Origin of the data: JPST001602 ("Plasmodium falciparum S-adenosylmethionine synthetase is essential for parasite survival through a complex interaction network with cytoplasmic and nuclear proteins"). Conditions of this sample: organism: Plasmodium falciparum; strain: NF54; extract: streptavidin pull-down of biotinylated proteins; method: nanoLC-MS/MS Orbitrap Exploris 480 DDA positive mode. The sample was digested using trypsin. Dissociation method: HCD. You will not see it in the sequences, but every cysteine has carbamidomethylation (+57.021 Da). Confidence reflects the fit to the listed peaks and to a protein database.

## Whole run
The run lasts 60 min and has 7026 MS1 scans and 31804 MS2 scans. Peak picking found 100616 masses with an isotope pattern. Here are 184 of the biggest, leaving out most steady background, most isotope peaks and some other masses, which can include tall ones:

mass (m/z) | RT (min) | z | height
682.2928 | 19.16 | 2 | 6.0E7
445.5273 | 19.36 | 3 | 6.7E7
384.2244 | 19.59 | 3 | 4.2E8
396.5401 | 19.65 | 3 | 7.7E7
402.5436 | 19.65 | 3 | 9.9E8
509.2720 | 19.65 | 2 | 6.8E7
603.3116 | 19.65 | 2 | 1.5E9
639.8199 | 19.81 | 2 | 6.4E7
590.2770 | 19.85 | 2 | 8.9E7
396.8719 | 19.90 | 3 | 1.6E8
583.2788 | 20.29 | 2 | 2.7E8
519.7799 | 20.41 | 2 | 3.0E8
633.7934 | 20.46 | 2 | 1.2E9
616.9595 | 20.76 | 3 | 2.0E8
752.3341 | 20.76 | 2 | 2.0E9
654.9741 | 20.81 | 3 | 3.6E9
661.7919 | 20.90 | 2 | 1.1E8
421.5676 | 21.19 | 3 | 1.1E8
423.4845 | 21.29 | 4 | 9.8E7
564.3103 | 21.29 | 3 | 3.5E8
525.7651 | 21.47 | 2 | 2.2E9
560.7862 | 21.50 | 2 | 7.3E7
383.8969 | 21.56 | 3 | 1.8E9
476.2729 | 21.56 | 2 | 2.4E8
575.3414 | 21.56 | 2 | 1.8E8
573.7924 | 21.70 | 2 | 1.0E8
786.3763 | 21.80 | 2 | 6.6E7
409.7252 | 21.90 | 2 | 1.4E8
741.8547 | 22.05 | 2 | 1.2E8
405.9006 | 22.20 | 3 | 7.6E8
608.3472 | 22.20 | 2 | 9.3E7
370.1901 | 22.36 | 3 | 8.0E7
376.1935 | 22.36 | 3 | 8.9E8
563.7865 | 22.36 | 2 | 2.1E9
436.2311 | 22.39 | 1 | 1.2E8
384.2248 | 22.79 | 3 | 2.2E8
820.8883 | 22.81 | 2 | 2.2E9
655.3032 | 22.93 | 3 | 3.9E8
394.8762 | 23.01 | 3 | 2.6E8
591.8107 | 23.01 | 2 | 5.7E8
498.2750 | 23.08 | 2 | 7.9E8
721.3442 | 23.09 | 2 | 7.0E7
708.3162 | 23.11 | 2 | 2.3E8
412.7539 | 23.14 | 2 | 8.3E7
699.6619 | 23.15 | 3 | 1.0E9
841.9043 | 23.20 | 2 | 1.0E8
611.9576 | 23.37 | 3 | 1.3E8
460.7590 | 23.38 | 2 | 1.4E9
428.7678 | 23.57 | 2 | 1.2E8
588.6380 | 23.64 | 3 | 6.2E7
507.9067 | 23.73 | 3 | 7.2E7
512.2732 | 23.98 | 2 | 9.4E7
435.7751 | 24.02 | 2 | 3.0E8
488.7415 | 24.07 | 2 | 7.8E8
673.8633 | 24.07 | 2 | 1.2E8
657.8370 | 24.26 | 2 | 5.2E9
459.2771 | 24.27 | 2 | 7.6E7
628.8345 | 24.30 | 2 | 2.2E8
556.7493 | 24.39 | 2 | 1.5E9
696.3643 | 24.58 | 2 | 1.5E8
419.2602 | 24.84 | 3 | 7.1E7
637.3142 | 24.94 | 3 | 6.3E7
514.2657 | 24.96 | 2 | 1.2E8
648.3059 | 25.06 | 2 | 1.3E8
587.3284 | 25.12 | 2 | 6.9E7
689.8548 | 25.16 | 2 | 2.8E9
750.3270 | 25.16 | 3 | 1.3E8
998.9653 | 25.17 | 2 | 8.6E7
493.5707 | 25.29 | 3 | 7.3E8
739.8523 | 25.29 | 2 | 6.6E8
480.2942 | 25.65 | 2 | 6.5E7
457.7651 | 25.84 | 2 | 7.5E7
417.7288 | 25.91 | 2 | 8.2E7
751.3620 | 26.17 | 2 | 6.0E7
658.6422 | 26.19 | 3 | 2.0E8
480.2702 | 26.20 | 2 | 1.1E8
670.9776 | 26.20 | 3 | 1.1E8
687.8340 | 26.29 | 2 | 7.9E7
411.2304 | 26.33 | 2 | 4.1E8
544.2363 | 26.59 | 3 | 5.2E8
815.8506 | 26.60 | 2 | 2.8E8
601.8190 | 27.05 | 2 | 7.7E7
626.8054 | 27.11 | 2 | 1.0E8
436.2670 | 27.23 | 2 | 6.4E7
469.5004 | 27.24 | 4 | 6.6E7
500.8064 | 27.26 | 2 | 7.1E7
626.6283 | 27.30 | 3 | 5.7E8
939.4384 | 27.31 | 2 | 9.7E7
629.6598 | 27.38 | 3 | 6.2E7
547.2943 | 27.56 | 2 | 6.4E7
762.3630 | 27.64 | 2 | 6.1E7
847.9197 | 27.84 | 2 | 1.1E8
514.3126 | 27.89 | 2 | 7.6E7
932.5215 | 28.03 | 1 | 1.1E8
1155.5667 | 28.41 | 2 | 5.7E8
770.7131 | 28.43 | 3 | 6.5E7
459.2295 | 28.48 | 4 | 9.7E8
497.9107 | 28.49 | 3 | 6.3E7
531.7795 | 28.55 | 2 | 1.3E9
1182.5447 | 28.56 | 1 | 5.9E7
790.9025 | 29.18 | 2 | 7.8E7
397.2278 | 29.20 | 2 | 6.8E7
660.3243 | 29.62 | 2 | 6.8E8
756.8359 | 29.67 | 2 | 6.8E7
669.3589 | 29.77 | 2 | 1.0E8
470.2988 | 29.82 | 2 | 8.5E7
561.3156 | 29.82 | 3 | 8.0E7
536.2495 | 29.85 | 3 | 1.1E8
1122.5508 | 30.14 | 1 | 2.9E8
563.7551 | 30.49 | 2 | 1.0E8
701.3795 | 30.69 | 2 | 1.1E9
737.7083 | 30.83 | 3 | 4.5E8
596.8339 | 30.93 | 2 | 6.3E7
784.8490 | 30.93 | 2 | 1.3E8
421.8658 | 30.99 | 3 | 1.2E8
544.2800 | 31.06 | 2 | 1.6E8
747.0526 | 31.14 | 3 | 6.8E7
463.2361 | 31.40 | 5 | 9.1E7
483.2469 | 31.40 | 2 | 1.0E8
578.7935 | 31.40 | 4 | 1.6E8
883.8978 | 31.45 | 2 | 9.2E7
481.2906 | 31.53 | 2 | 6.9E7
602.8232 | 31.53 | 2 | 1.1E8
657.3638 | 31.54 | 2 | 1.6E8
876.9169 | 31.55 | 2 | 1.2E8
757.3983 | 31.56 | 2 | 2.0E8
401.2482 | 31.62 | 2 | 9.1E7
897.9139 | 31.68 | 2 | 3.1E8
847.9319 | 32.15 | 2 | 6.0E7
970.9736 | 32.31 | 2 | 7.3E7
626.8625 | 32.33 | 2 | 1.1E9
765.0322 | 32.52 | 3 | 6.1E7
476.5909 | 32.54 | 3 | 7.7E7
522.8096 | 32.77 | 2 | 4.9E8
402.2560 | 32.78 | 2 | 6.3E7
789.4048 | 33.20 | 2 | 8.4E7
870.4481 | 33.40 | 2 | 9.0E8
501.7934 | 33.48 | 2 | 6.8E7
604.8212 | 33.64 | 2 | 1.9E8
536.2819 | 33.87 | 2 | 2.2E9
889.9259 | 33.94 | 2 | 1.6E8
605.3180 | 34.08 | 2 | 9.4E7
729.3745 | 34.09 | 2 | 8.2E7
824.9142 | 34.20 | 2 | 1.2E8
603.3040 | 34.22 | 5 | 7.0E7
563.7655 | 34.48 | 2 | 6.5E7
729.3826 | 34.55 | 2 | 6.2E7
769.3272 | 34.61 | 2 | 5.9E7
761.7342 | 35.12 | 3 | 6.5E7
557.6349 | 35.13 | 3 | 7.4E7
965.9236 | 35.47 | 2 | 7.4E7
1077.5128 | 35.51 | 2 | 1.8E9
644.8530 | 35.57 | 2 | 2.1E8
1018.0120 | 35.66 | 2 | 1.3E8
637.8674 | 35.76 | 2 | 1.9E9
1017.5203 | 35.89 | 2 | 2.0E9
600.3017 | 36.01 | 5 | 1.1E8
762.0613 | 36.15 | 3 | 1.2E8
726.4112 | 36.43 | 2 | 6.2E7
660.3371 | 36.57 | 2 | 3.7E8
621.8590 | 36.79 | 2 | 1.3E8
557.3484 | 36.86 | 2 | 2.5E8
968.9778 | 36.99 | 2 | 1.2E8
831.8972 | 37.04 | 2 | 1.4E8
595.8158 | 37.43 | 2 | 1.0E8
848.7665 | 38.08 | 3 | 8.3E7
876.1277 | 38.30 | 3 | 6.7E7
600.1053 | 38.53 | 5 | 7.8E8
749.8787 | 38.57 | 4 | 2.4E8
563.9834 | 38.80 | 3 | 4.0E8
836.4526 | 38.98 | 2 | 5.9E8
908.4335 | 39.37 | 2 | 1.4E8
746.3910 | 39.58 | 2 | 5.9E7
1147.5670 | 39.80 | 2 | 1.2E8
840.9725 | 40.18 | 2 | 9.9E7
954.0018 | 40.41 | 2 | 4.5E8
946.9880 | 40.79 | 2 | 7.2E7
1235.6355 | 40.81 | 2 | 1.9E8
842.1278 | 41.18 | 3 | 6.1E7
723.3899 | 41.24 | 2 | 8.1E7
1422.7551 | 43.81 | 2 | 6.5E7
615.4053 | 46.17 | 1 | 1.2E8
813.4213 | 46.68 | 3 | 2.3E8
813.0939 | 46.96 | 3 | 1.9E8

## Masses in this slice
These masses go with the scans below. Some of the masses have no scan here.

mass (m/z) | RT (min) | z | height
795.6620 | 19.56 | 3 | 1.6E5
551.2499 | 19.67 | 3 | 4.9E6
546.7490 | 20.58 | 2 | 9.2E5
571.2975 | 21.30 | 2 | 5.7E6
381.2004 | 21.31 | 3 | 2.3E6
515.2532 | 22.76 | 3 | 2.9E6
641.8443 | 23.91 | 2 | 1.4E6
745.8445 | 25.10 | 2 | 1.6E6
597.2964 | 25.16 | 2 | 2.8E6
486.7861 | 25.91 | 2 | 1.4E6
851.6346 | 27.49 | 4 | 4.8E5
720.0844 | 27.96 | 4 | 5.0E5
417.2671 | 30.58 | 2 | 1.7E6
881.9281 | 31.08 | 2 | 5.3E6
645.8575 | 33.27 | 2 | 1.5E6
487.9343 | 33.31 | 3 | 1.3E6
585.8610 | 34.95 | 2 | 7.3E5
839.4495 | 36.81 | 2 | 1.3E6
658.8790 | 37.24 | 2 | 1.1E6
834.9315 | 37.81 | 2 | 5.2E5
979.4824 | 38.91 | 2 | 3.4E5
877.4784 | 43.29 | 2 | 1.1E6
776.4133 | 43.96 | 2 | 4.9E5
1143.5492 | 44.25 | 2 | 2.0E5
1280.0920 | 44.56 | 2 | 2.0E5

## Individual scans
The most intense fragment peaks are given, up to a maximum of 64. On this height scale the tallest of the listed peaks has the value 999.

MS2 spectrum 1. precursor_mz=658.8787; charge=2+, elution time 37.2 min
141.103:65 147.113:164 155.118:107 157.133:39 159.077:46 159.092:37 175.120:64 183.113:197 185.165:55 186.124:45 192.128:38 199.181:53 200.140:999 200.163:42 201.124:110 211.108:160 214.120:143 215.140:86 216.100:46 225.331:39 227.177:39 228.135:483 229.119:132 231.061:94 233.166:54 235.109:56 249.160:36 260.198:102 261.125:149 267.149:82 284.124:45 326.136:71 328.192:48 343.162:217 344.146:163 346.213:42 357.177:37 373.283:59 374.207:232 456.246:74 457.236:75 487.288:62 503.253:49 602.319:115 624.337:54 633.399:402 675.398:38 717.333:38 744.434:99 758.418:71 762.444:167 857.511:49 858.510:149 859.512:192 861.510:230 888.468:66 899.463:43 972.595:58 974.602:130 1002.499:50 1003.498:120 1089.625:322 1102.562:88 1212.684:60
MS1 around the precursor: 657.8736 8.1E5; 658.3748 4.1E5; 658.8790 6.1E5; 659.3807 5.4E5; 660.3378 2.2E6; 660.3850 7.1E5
Potential peptides:
1. NLDLVEPYILK [99%]
Peak annotations: 147.113 is y1+ | 199.181 is internal-IL-CO | 200.140 is a2+ | 201.124 is internal-LD-CO | 211.108 is b2-NH3+ | 227.177 is internal-IL | 228.135 is b2+ | 229.119 is internal-LD | 260.198 is y2+ | 261.125 is internal-PY | 326.136 is b3-NH3+ | 343.162 is b3+ | 373.283 is y3+ | 374.207 is internal-PYI | 456.246 is b4+ | 503.253 is internal-EPYI | 633.399 is y5+ | 744.434 is y6-H2O+ | 762.444 is y6+ | 861.510 is y7+ | 974.602 is y8+ | 1089.625 is y9+

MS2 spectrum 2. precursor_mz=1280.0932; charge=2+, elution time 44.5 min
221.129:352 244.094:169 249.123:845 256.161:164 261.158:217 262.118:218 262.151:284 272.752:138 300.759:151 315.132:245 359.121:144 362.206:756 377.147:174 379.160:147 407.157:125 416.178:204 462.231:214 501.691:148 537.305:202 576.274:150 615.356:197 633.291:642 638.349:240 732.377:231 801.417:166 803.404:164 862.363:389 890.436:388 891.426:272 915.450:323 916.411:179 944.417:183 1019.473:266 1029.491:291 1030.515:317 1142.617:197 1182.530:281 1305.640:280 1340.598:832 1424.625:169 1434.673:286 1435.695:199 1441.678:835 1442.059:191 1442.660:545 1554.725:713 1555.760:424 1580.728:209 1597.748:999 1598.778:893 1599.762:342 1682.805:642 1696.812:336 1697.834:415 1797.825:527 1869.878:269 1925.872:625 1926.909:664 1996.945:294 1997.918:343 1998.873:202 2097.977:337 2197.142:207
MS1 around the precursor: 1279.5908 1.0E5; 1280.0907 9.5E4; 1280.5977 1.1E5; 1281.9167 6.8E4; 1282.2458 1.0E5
Potential peptides:
1. FNDEENLVYEYINNYTNYLK picked at isotope +1 [99%]
Peak annotations: 262.118 is b2+ | 377.147 is b3+ | 537.305 is y4+ | 638.349 is y5+ | 801.417 is y6+ | 862.363 is b7+ | 915.450 is y7+ | 944.417 is b8-NH3+ | 1029.491 is y8+ | 1305.640 is y10+ | 1434.673 is y11+ | 1580.728 is y12-NH3+ | 1597.748 is y12+ | 1696.812 is y13+

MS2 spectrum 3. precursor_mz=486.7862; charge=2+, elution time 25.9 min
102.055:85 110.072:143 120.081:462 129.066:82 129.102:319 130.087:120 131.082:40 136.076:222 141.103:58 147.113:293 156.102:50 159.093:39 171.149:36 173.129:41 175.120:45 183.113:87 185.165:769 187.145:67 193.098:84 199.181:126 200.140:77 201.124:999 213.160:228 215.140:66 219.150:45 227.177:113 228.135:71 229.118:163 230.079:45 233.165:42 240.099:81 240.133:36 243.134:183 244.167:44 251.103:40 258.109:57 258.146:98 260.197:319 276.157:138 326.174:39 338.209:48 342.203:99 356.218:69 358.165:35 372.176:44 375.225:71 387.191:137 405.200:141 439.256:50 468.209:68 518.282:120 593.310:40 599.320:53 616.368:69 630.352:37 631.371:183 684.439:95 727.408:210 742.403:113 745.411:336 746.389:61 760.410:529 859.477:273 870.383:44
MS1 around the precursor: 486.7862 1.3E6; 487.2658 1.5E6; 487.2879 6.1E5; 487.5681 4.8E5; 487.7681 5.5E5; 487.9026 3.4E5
Potential peptides:
1. IVELIEEK [99%]
Peak annotations: 102.055 is E immonium | 129.102 is y1-H2O+ | 130.087 is y1-NH3+ | 147.113 is y1+ | 185.165 is a2+ | 213.160 is b2+ | 258.146 is y2-H2O+ | 276.157 is y2+ | 338.209 is internal-ELI-H2O | 342.203 is b3+ | 356.218 is internal-ELI | 372.176 is internal-IEE | 387.191 is y3-H2O+ | 405.200 is y3+ | 518.282 is y4+ | 631.371 is y5+ | 742.403 is y6-H2O+ | 760.410 is y6+ | 859.477 is y7+

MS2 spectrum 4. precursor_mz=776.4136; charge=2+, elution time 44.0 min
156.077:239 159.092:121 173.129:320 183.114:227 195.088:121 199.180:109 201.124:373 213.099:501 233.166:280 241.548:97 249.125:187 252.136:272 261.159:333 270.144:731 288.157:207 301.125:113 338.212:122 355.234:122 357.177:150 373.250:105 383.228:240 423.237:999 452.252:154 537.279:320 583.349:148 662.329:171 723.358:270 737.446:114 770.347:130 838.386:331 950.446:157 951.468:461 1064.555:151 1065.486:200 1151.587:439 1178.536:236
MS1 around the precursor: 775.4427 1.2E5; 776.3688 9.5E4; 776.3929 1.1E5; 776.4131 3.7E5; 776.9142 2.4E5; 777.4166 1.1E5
Potential peptides:
1. ISSISLLDWNPLGH [99%]
Peak annotations: 156.077 is y1+ | 159.092 is W immonium | 173.129 is a2+ | 183.114 is b2-H2O+ | 195.088 is y2-H2O+ | 201.124 is b2+ | 213.099 is y2+ | 270.144 is b3-H2O+ | 288.157 is b3+ | 383.228 is b4-H2O+ | 423.237 is y4+ | 537.279 is y5+ | 583.349 is b6-H2O+ | 723.358 is y6+ | 838.386 is y7+ | 951.468 is y8+ | 1064.555 is y9+ | 1151.587 is y10+

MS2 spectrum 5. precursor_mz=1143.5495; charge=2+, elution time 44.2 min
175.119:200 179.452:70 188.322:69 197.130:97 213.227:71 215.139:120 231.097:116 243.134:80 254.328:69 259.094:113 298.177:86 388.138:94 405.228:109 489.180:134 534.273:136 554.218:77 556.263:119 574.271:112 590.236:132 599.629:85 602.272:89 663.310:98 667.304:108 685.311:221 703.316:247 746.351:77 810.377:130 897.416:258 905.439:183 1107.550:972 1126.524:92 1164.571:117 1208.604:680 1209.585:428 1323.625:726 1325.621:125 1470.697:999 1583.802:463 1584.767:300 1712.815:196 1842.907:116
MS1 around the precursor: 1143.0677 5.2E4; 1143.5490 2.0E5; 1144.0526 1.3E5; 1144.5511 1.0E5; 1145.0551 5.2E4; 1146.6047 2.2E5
Potential peptides:
1. LTTEEELFDTPLSFEEVMR [99%]
Peak annotations: 175.119 is y1+ | 197.130 is b2-H2O+ | 215.139 is b2+ | 231.097 is internal-TE | 243.134 is internal-EL | 259.094 is internal-EE | 298.177 is b3-H2O+ | 388.138 is internal-EEE | 405.228 is y3+ | 489.180 is internal-TEEE | 534.273 is y4+ | 556.263 is b5-H2O+ | 574.271 is b5+ | 663.310 is y5+ | 685.311 is b6-H2O+ | 703.316 is b6+ | 810.377 is y6+ | 897.416 is y7+ | 1107.550 is y9+ | 1208.604 is y10+ | 1323.625 is y11+ | 1470.697 is y12+ | 1712.815 is y14+

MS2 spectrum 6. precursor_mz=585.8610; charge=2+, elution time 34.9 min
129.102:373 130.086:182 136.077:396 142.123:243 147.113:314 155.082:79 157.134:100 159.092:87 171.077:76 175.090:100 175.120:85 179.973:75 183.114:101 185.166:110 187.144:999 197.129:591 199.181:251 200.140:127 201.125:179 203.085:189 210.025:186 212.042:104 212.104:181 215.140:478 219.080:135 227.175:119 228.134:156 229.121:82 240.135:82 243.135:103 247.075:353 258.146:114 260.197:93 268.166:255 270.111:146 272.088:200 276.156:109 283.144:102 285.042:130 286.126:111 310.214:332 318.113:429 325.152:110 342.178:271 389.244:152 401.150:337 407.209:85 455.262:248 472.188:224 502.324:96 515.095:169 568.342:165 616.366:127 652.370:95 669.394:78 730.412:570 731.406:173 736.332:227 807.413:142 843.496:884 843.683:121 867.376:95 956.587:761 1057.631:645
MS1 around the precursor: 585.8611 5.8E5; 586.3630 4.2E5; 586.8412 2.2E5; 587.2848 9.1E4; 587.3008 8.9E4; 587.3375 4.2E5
Potential peptides:
1. ITLLNNLIEK [99%]
Peak annotations: 129.102 is y1-H2O+ | 130.086 is y1-NH3+ | 147.113 is y1+ | 187.144 is a2+ | 197.129 is b2-H2O+ | 199.181 is internal-LL-CO | 200.140 is internal-LN-CO | 215.140 is b2+ | 227.175 is internal-LL | 228.134 is internal-LN | 243.135 is internal-IE | 258.146 is y2-H2O+ | 276.156 is y2+ | 310.214 is b3-H2O+ | 342.178 is internal-LNN | 389.244 is y3+ | 455.262 is internal-LLNN | 502.324 is y4+ | 616.366 is y5+ | 652.370 is b6-NH3+ | 669.394 is b6+ | 730.412 is y6+ | 843.496 is y7+ | 956.587 is y8+ | 1057.631 is y9+

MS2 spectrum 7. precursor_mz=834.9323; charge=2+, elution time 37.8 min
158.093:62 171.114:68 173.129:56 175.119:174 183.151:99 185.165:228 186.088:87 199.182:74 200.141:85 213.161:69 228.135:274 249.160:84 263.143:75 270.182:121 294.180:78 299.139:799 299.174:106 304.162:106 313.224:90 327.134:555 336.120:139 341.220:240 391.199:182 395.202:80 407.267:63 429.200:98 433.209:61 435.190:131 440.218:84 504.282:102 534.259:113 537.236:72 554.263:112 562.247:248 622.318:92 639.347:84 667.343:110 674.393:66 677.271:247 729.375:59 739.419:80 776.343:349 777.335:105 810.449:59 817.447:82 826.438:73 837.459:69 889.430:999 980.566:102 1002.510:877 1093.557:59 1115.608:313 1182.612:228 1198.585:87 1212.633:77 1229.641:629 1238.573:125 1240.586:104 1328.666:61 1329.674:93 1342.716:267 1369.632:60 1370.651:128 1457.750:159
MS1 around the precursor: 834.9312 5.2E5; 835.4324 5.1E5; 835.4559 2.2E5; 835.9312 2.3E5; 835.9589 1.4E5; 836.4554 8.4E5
Potential peptides:
1. YYINLIIVDEEER [99%]
Peak annotations: 158.093 is y1-NH3+ | 175.119 is y1+ | 185.165 is internal-IV-CO | 200.141 is internal-IN-CO | 213.161 is internal-IV | 228.135 is internal-IN | 299.139 is a2+ | 304.162 is y2+ | 327.134 is b2+ | 341.220 is internal-INL | 391.199 is internal-YIN | 433.209 is y3+ | 440.218 is b3+ | 504.282 is internal-YINL | 537.236 is b4-NH3+ | 554.263 is b4+ | 562.247 is y4+ | 639.347 is a5+ | 667.343 is b5+ | 677.271 is y5+ | 776.343 is y6+ | 889.430 is y7+ | 1002.510 is y8+ | 1115.608 is y9+ | 1229.641 is y10+ | 1342.716 is y11+

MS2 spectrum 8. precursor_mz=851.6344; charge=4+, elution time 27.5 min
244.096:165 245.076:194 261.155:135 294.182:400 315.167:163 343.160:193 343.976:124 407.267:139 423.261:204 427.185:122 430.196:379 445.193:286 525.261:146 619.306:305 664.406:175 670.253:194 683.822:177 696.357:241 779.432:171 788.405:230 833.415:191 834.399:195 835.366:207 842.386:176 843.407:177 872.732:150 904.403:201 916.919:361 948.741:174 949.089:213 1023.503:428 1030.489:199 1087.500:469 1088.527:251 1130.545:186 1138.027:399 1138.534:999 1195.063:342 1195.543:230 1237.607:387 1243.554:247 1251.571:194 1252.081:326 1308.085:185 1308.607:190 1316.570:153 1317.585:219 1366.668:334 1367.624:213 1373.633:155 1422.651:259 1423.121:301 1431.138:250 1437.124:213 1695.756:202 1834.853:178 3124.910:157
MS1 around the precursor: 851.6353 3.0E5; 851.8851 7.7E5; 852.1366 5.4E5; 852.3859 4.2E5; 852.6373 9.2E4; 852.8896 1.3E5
Potential peptides:
1. NVTDIDNENNTNNLHDDVEVDDEDKELFK [99%]
Peak annotations: 244.096 is internal-NE | 245.076 is internal-DE | 294.182 is y2+ | 315.167 is b3+ | 407.267 is y3+ | 430.196 is b4+ | 445.193 is internal-TDID | 525.261 is b5-H2O+ | 619.306 is y10++ | 664.406 is y5+ | 683.822 is y11++ | 779.432 is y6+ | 916.919 is y15++ | 1023.503 is y8+ | 1030.489 is y17++ | 1087.500 is y18++ | 1138.027 is y19++ | 1138.534 is y9+ | 1195.063 is y20++ | 1237.607 is y10+ | 1243.554 is y21-NH3++ | 1252.081 is y21++ | 1308.085 is y22-NH3++ | 1316.570 is y22++ | 1366.668 is y11+ | 1373.633 is y23++ | 1431.138 is y24++ | 1695.756 is y14+

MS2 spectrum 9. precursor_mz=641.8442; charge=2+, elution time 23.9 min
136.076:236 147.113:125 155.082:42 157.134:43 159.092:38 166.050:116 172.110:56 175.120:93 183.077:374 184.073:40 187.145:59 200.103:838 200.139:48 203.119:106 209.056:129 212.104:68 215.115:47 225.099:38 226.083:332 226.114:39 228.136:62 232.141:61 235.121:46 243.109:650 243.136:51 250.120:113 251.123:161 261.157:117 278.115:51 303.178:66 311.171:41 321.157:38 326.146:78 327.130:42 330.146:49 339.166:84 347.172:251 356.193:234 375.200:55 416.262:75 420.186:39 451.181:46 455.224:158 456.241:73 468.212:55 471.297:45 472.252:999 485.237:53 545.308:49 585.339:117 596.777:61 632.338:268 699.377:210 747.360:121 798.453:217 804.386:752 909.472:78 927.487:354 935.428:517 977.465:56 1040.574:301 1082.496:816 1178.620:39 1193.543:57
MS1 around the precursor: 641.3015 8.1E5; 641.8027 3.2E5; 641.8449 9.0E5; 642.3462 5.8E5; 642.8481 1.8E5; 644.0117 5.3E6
Potential peptides:
1. NQLEVNLPNNK [99%]
Peak annotations: 147.113 is y1+ | 215.115 is a2+ | 225.099 is b2-H2O+ | 226.083 is b2-NH3+ | 243.109 is b2+ | 261.157 is y2+ | 326.146 is internal-PNN | 339.166 is b3-NH3+ | 356.193 is b3+ | 375.200 is y3+ | 455.224 is y4-NH3+ | 468.212 is b4-NH3+ | 472.252 is y4+ | 485.237 is b4+ | 585.339 is y5+ | 699.377 is y6+ | 798.453 is y7+ | 909.472 is y8-H2O+ | 927.487 is y8+ | 1040.574 is y9+
Likely co-fragmented peptide: AQFMGDSELAGR, charge 2, m/z 641.30; its peaks: 175.120 is y1+ | 200.103 is b2+ | 232.141 is y2+ | 303.178 is y3+ | 347.172 is b3+ | 416.262 is y4+ | 545.308 is y5+ | 632.338 is y6+ | 747.360 is y7+ | 804.386 is y8+ | 935.428 is y9+ | 1082.496 is y10+

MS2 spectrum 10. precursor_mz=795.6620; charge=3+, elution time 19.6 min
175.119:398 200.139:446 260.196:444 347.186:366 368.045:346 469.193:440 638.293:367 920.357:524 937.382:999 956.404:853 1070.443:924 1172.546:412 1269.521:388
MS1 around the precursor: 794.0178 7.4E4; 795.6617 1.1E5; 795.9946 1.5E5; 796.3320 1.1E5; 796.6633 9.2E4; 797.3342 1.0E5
Potential peptides:
1. NIHNNNDDYNTNCDEEYIK [60%]
Peak annotations: 200.139 is a2+ | 260.196 is y2+ | 347.186 is b3-H2O+ | 469.193 is b8++ | 920.357 is b8-NH3+ | 937.382 is b8+ | 956.404 is y7+ | 1070.443 is y8+

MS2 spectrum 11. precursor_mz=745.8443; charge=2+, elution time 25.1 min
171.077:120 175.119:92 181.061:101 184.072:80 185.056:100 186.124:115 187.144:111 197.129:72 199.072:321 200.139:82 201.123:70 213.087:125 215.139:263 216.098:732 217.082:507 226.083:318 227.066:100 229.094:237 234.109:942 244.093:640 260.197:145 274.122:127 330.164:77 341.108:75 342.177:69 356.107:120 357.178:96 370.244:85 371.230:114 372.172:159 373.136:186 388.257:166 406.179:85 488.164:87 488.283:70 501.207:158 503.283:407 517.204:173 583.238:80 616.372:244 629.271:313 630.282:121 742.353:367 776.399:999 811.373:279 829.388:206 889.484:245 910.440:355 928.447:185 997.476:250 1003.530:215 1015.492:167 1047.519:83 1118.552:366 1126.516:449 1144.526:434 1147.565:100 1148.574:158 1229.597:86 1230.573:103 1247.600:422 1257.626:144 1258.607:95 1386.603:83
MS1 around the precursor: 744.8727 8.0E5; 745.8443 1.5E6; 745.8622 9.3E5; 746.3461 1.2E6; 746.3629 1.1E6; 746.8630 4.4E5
Potential peptides:
1. NEEDNICIDQIK [99%]
Peak annotations: 216.098 is a2+ | 226.083 is b2-H2O+ | 227.066 is b2-NH3+ | 244.093 is b2+ | 260.197 is y2+ | 274.122 is internal-IC | 356.107 is b3-NH3+ | 357.178 is internal-IDQ | 370.244 is y3-H2O+ | 371.230 is y3-NH3+ | 373.136 is b3+ | 388.257 is y3+ | 488.164 is b4+ | 503.283 is y4+ | 616.372 is y5+ | 776.399 is y6+ | 889.484 is y7+ | 1003.530 is y8+ | 1118.552 is y9+ | 1229.597 is y10-H2O+ | 1230.573 is y10-NH3+ | 1247.600 is y10+

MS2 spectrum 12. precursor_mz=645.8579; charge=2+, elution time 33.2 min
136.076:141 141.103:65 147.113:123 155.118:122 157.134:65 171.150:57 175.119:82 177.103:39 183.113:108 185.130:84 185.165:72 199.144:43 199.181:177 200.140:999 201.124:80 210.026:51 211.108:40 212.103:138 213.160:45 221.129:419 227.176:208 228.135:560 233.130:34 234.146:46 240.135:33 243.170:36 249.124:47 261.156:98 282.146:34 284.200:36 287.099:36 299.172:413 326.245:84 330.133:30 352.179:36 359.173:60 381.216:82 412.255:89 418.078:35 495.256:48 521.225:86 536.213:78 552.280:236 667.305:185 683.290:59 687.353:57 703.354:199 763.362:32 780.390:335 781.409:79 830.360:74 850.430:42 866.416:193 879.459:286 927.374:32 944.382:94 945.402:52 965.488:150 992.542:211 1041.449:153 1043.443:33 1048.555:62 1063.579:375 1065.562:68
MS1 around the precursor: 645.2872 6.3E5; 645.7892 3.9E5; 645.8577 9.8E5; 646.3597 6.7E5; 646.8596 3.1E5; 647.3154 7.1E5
Potential peptides:
1. NIALVIDGNFSK [99%]
Peak annotations: 147.113 is y1+ | 157.134 is internal-IA-CO | 185.130 is internal-IA | 185.165 is internal-LV-CO | 200.140 is a2+ | 211.108 is b2-NH3+ | 213.160 is internal-LV | 228.135 is b2+ | 234.146 is y2+ | 282.146 is b3-NH3+ | 287.099 is internal-DGN | 299.172 is b3+ | 326.245 is internal-LVI | 381.216 is y3+ | 412.255 is b4+ | 495.256 is y4+ | 552.280 is y5+ | 667.305 is y6+ | 763.362 is y7-NH3+ | 780.390 is y7+ | 879.459 is y8+ | 992.542 is y9+ | 1063.579 is y10+

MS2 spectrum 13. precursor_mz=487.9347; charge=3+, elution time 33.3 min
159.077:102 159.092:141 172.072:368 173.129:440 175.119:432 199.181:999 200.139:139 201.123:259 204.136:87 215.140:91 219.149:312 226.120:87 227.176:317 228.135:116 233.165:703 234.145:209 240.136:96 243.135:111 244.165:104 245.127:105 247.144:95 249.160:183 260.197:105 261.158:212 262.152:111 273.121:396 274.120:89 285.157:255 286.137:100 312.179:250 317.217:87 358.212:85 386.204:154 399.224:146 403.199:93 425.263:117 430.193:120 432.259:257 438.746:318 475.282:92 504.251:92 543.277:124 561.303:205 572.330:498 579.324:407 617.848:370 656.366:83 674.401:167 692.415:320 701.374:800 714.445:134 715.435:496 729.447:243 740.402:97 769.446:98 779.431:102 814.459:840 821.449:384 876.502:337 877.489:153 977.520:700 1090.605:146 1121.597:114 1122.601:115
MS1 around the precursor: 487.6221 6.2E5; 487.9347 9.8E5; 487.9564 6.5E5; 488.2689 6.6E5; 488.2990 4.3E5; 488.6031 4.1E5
Potential peptides:
1. VTGNLYIEFLHR [99%]
Peak annotations: 173.129 is a2+ | 175.119 is y1+ | 201.123 is b2+ | 240.136 is b3-H2O+ | 273.121 is internal-TGN | 285.157 is internal-GNL | 312.179 is y2+ | 386.204 is internal-TGNL | 399.224 is y6-NH3++ | 425.263 is y3+ | 572.330 is y4+ | 701.374 is y5+ | 814.459 is y6+ | 977.520 is y7+ | 1090.605 is y8+
Likely co-fragmented peptide: LIIGDKEIFGISR, charge 3, m/z 487.62; its peaks: 227.176 is b2+ | 262.152 is y2+ | 432.259 is y4+ | 579.324 is y5+ | 692.415 is y6+ | 769.446 is b7+ | 821.449 is y7+ | 1121.597 is y10+

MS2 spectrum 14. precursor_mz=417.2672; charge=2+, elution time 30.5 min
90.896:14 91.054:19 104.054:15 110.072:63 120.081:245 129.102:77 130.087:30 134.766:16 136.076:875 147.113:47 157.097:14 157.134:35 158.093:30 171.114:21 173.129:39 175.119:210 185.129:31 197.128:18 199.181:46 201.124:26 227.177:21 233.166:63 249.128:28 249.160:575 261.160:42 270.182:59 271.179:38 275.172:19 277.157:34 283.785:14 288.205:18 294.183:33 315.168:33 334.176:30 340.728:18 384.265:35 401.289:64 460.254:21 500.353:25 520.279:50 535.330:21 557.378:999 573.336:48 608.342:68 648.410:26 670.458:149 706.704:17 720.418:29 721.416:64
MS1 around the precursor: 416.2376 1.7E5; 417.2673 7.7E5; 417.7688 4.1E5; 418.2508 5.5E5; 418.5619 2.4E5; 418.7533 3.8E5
Potential peptides:
1. YIGVLLR [99%]
Peak annotations: 129.102 is internal-GV-CO | 136.076 is Y immonium | 157.097 is internal-GV | 158.093 is y1-NH3+ | 171.114 is internal-IG | 175.119 is y1+ | 199.181 is internal-LL-CO | 227.177 is internal-LL | 249.160 is a2+ | 270.182 is internal-IGV | 271.179 is y2-NH3+ | 277.157 is b2+ | 288.205 is y2+ | 334.176 is b3+ | 384.265 is y3-NH3+ | 401.289 is y3+ | 500.353 is y4+ | 557.378 is y5+ | 670.458 is y6+

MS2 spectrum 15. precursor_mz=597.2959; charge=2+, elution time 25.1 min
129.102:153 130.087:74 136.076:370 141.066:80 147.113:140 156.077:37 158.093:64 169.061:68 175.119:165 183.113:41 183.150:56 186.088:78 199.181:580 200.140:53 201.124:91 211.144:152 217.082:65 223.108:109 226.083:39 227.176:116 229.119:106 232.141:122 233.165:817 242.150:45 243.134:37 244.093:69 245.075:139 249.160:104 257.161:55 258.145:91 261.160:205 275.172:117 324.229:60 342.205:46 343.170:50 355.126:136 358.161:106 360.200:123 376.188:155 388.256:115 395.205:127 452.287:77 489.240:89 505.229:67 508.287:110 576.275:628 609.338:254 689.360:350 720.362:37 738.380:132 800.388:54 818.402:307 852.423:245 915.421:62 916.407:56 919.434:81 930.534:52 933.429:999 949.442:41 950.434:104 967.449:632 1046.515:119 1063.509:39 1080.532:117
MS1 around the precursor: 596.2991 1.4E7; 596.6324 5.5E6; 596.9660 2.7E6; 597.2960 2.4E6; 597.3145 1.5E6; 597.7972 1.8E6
Potential peptides:
1. FLDEISEANR [99%]
Peak annotations: 158.093 is y1-NH3+ | 175.119 is y1+ | 183.113 is internal-IS-H2O | 186.088 is internal-AN | 201.124 is internal-IS | 217.082 is internal-SE | 229.119 is internal-LD | 233.165 is a2+ | 243.134 is internal-EI | 245.075 is internal-DE | 261.160 is b2+ | 343.170 is y3-NH3+ | 358.161 is internal-LDE | 360.200 is y3+ | 376.188 is b3+ | 489.240 is y4+ | 505.229 is b4+ | 576.275 is y5+ | 689.360 is y6+ | 800.388 is y7-H2O+ | 818.402 is y7+ | 915.421 is y8-H2O+ | 916.407 is y8-NH3+ | 933.429 is y8+ | 1046.515 is y9+

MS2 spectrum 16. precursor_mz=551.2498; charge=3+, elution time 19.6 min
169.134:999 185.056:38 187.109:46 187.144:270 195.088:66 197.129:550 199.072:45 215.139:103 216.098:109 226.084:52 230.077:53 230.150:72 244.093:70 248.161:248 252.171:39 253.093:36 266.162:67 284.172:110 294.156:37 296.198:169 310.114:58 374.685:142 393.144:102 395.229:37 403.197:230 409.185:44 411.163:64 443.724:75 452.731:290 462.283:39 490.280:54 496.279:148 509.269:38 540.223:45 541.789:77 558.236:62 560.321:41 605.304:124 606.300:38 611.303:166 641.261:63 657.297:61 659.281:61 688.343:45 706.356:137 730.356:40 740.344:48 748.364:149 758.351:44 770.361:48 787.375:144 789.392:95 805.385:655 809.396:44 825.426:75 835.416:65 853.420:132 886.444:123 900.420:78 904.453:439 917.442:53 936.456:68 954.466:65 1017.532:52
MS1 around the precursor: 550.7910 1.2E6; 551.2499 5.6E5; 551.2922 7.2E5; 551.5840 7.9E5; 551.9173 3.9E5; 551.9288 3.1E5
Potential peptides:
1. NEYNDVQNDYIHK [90%]
Peak annotations: 216.098 is a2+ | 226.084 is b2-H2O+ | 244.093 is b2+ | 266.162 is y2-H2O+ | 284.172 is y2+ | 560.321 is y4+ | 789.392 is y6+ | 900.420 is y7-NH3+ | 917.442 is y7+

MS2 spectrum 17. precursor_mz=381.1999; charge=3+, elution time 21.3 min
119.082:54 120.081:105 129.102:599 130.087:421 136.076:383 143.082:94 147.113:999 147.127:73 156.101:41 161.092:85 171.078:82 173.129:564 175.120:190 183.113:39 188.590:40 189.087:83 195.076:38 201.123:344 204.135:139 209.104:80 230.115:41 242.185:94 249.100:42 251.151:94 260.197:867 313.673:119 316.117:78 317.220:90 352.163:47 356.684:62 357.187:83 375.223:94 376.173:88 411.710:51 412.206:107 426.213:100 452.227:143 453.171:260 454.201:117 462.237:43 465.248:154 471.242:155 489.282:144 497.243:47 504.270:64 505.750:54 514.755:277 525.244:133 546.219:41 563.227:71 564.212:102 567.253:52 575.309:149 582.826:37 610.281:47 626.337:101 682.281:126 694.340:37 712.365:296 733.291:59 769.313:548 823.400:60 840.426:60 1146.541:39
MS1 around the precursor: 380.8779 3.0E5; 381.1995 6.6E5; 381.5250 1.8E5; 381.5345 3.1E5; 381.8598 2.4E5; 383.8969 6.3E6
Potential peptides:
1. ISTQHAEDIK [99%]
Peak annotations: 129.102 is y1-H2O+ | 130.087 is y1-NH3+ | 147.113 is y1+ | 161.092 is internal-ST-CO | 171.078 is internal-ST-H2O | 173.129 is a2+ | 183.113 is b2-H2O+ | 189.087 is internal-ST | 201.123 is b2+ | 209.104 is internal-HA | 230.115 is internal-TQ | 242.185 is y2-H2O+ | 260.197 is y2+ | 316.117 is internal-AED | 356.684 is y6++ | 375.223 is y3+ | 411.710 is y7-H2O++ | 412.206 is y7-NH3++ | 453.171 is internal-HAED | 462.237 is y8-H2O++ | 471.242 is y8++ | 504.270 is y4+ | 505.750 is y9-H2O++ | 514.755 is y9++ | 575.309 is y5+ | 694.340 is y6-H2O+ | 712.365 is y6+ | 823.400 is y7-NH3+ | 840.426 is y7+

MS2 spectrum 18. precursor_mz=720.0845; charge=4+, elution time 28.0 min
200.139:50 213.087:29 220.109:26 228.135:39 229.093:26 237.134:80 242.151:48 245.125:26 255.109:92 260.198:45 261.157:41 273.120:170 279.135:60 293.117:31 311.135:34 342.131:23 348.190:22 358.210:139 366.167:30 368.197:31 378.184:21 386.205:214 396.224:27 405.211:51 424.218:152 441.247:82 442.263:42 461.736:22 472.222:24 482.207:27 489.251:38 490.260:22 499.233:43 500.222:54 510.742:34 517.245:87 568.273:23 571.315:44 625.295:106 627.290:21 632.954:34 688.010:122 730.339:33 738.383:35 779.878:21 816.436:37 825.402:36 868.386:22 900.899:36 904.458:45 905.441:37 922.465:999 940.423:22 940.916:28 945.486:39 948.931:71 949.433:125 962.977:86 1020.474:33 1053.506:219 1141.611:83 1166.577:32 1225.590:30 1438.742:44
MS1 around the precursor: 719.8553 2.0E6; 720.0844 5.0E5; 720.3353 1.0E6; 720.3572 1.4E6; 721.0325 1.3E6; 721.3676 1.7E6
Potential peptides:
1. YESFIGGNIPDESSYDINNHNIHNK [60%]
Peak annotations: 261.157 is y2+ | 293.117 is b2+ | 632.954 is y16+++ | 868.386 is b8+ | 940.423 is y16-NH3++ | 948.931 is y16++ | 949.433 is y16++ isotope
Likely co-fragmented peptide: VHNDEKPEAPVENVVEDLK, charge 3, m/z 721.03; its peaks: 237.134 is b2+ | 260.198 is y2+ | 945.486 is y8+ | 1020.474 is b9+ | 1141.611 is y10+ | 1438.742 is y13+

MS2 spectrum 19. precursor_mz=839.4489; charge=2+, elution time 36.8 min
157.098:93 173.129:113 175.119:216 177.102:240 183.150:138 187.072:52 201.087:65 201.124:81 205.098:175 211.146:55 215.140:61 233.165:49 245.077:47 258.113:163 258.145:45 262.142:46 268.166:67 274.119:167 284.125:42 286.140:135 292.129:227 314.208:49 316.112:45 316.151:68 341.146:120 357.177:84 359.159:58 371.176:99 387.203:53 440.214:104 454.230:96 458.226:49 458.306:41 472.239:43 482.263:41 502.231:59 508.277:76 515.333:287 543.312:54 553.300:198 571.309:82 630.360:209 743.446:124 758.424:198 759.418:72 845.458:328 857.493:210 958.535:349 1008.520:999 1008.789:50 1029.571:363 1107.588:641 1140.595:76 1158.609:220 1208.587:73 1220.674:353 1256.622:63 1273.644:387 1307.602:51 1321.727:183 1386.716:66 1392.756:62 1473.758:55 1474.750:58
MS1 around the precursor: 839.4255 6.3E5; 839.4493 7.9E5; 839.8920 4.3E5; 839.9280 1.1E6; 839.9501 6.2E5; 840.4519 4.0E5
Potential peptides:
1. VGEATLVYSPIMLER [99%]
Peak annotations: 157.098 is b2+ | 175.119 is y1+ | 183.150 is internal-PI-CO | 187.072 is internal-GE | 201.087 is internal-EA | 211.146 is internal-PI | 215.140 is internal-TL | 258.145 is a3+ | 286.140 is b3+ | 314.208 is internal-TLV | 357.177 is b4+ | 359.159 is internal-GEAT | 440.214 is b5-H2O+ | 458.226 is b5+ | 543.312 is a6+ | 553.300 is b6-H2O+ | 571.309 is b6+ | 758.424 is y6+ | 845.458 is y7+ | 1008.520 is y8+ | 1107.588 is y9+ | 1220.674 is y10+ | 1321.727 is y11+ | 1392.756 is y12+

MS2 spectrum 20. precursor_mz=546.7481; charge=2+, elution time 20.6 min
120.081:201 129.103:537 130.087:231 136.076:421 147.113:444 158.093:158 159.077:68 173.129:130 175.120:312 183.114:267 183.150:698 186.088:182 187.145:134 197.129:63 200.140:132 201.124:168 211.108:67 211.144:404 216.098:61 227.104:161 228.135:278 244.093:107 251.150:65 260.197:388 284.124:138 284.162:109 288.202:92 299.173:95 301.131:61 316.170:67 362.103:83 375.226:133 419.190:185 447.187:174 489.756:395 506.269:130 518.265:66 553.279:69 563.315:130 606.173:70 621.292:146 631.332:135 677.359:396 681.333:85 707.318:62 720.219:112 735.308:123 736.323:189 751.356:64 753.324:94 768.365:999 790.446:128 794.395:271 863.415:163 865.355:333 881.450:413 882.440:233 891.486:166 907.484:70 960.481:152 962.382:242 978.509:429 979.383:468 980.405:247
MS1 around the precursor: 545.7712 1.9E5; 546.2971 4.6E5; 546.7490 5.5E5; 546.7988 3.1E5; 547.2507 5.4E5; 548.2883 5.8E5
Potential peptides:
1. INEDDMDIK [99%]
Peak annotations: 129.103 is y1-H2O+ | 130.087 is y1-NH3+ | 147.113 is y1+ | 200.140 is a2+ | 211.108 is b2-NH3+ | 228.135 is b2+ | 260.197 is y2+ | 362.103 is internal-DDM | 375.226 is y3+ | 506.269 is y4+ | 621.292 is y5+ | 736.323 is y6+ | 865.355 is y7+ | 962.382 is y8-NH3+
Likely co-fragmented peptide: LPISQTYNR, charge 2, m/z 546.30; its peaks: 175.120 is y1+ | 211.144 is b2+ | 681.333 is y5+ | 768.365 is y6+ | 881.450 is y7+ | 978.509 is y8+

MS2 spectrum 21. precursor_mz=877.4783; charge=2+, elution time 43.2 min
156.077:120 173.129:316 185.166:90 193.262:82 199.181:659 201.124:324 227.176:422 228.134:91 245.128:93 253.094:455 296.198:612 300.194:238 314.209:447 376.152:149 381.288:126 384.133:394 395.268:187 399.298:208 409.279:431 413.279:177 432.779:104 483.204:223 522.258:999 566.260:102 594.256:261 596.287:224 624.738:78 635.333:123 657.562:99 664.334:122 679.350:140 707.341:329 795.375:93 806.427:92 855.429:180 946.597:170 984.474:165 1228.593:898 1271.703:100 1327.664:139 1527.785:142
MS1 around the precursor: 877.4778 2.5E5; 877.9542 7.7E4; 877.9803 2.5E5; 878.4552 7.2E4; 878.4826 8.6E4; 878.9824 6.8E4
Potential peptides:
1. LISIVPFEGYLPYDK [99%]
Peak annotations: 173.129 is internal-IS-CO | 199.181 is a2+ | 201.124 is internal-IS | 227.176 is b2+ | 245.128 is internal-PF | 296.198 is b3-H2O+ | 300.194 is internal-SIV | 314.209 is b3+ | 376.152 is internal-PYD | 409.279 is b4-H2O+ | 413.279 is internal-ISIV | 522.258 is y4+ | 594.256 is internal-PFEGY | 664.334 is y11++ | 707.341 is internal-PFEGYL | 855.429 is y7+ | 984.474 is y8+ | 1228.593 is y10+ | 1327.664 is y11+ | 1527.785 is y13+

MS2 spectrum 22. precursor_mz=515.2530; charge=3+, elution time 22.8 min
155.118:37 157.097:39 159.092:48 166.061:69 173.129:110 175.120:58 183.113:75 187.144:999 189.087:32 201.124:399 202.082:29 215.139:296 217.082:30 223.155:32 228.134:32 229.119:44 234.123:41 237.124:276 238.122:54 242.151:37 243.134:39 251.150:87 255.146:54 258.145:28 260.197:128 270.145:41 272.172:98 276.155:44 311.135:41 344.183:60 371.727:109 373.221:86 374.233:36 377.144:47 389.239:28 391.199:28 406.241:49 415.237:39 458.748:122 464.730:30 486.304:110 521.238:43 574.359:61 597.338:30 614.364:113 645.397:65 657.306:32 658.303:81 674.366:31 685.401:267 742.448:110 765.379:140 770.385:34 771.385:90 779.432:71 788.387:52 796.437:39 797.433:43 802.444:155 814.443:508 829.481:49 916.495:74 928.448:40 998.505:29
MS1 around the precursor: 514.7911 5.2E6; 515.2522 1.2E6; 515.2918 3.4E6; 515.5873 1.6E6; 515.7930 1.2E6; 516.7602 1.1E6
Potential peptides:
1. LSSEENIIHMNEK [99%]
Peak annotations: 173.129 is a2+ | 183.113 is b2-H2O+ | 201.124 is b2+ | 258.145 is y2-H2O+ | 270.145 is b3-H2O+ | 276.155 is y2+ | 521.238 is y4+ | 658.303 is y5+ | 771.385 is y6+ | 998.505 is y8+

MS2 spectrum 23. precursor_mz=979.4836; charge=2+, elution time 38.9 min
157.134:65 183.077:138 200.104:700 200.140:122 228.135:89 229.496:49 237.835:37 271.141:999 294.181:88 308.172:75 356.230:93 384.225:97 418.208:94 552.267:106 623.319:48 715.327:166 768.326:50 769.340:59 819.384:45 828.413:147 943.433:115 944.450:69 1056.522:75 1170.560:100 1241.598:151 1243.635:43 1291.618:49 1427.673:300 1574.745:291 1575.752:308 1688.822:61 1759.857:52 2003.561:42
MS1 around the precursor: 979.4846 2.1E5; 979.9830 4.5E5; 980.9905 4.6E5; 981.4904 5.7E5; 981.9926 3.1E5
Potential peptides:
1. AQAIFGEANLDLYEEFK [99%]
Peak annotations: 183.077 is b2-NH3+ | 200.104 is b2+ | 200.140 is internal-NL-CO | 228.135 is internal-NL | 271.141 is b3+ | 294.181 is y2+ | 356.230 is a4+ | 384.225 is b4+ | 552.267 is y4+ | 715.327 is y5+ | 828.413 is y6+ | 943.433 is y7+ | 1056.522 is y8+ | 1170.560 is y9+ | 1241.598 is y10+ | 1243.635 is b12+ | 1427.673 is y12+ | 1574.745 is y13+ | 1575.752 is y13+ isotope

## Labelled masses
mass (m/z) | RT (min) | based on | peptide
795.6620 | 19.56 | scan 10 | NIHNNNDDYNTNCDEEYIK (uncertain)
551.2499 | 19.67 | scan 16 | NEYNDVQNDYIHK
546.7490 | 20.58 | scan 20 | INEDDMDIK
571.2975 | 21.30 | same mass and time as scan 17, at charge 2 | ISTQHAEDIK
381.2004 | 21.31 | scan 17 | ISTQHAEDIK
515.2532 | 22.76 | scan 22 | LSSEENIIHMNEK
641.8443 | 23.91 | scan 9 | NQLEVNLPNNK
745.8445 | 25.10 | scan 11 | NEEDNICIDQIK
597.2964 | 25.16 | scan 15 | FLDEISEANR
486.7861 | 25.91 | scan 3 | IVELIEEK
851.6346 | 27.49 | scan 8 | NVTDIDNENNTNNLHDDVEVDDEDKELFK
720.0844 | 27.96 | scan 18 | YESFIGGNIPDESSYDINNHNIHNK (uncertain)
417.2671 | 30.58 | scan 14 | YIGVLLR
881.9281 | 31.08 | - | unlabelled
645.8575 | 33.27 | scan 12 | NIALVIDGNFSK
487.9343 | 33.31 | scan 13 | VTGNLYIEFLHR
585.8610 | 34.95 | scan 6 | ITLLNNLIEK
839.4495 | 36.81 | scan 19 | VGEATLVYSPIMLER
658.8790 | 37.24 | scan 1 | NLDLVEPYILK
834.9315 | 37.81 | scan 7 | YYINLIIVDEEER
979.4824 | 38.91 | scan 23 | AQAIFGEANLDLYEEFK
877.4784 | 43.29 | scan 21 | LISIVPFEGYLPYDK
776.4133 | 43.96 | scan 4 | ISSISLLDWNPLGH
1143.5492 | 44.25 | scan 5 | LTTEEELFDTPLSFEEVMR
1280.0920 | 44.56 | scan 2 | FNDEENLVYEYINNYTNYLK picked at isotope +1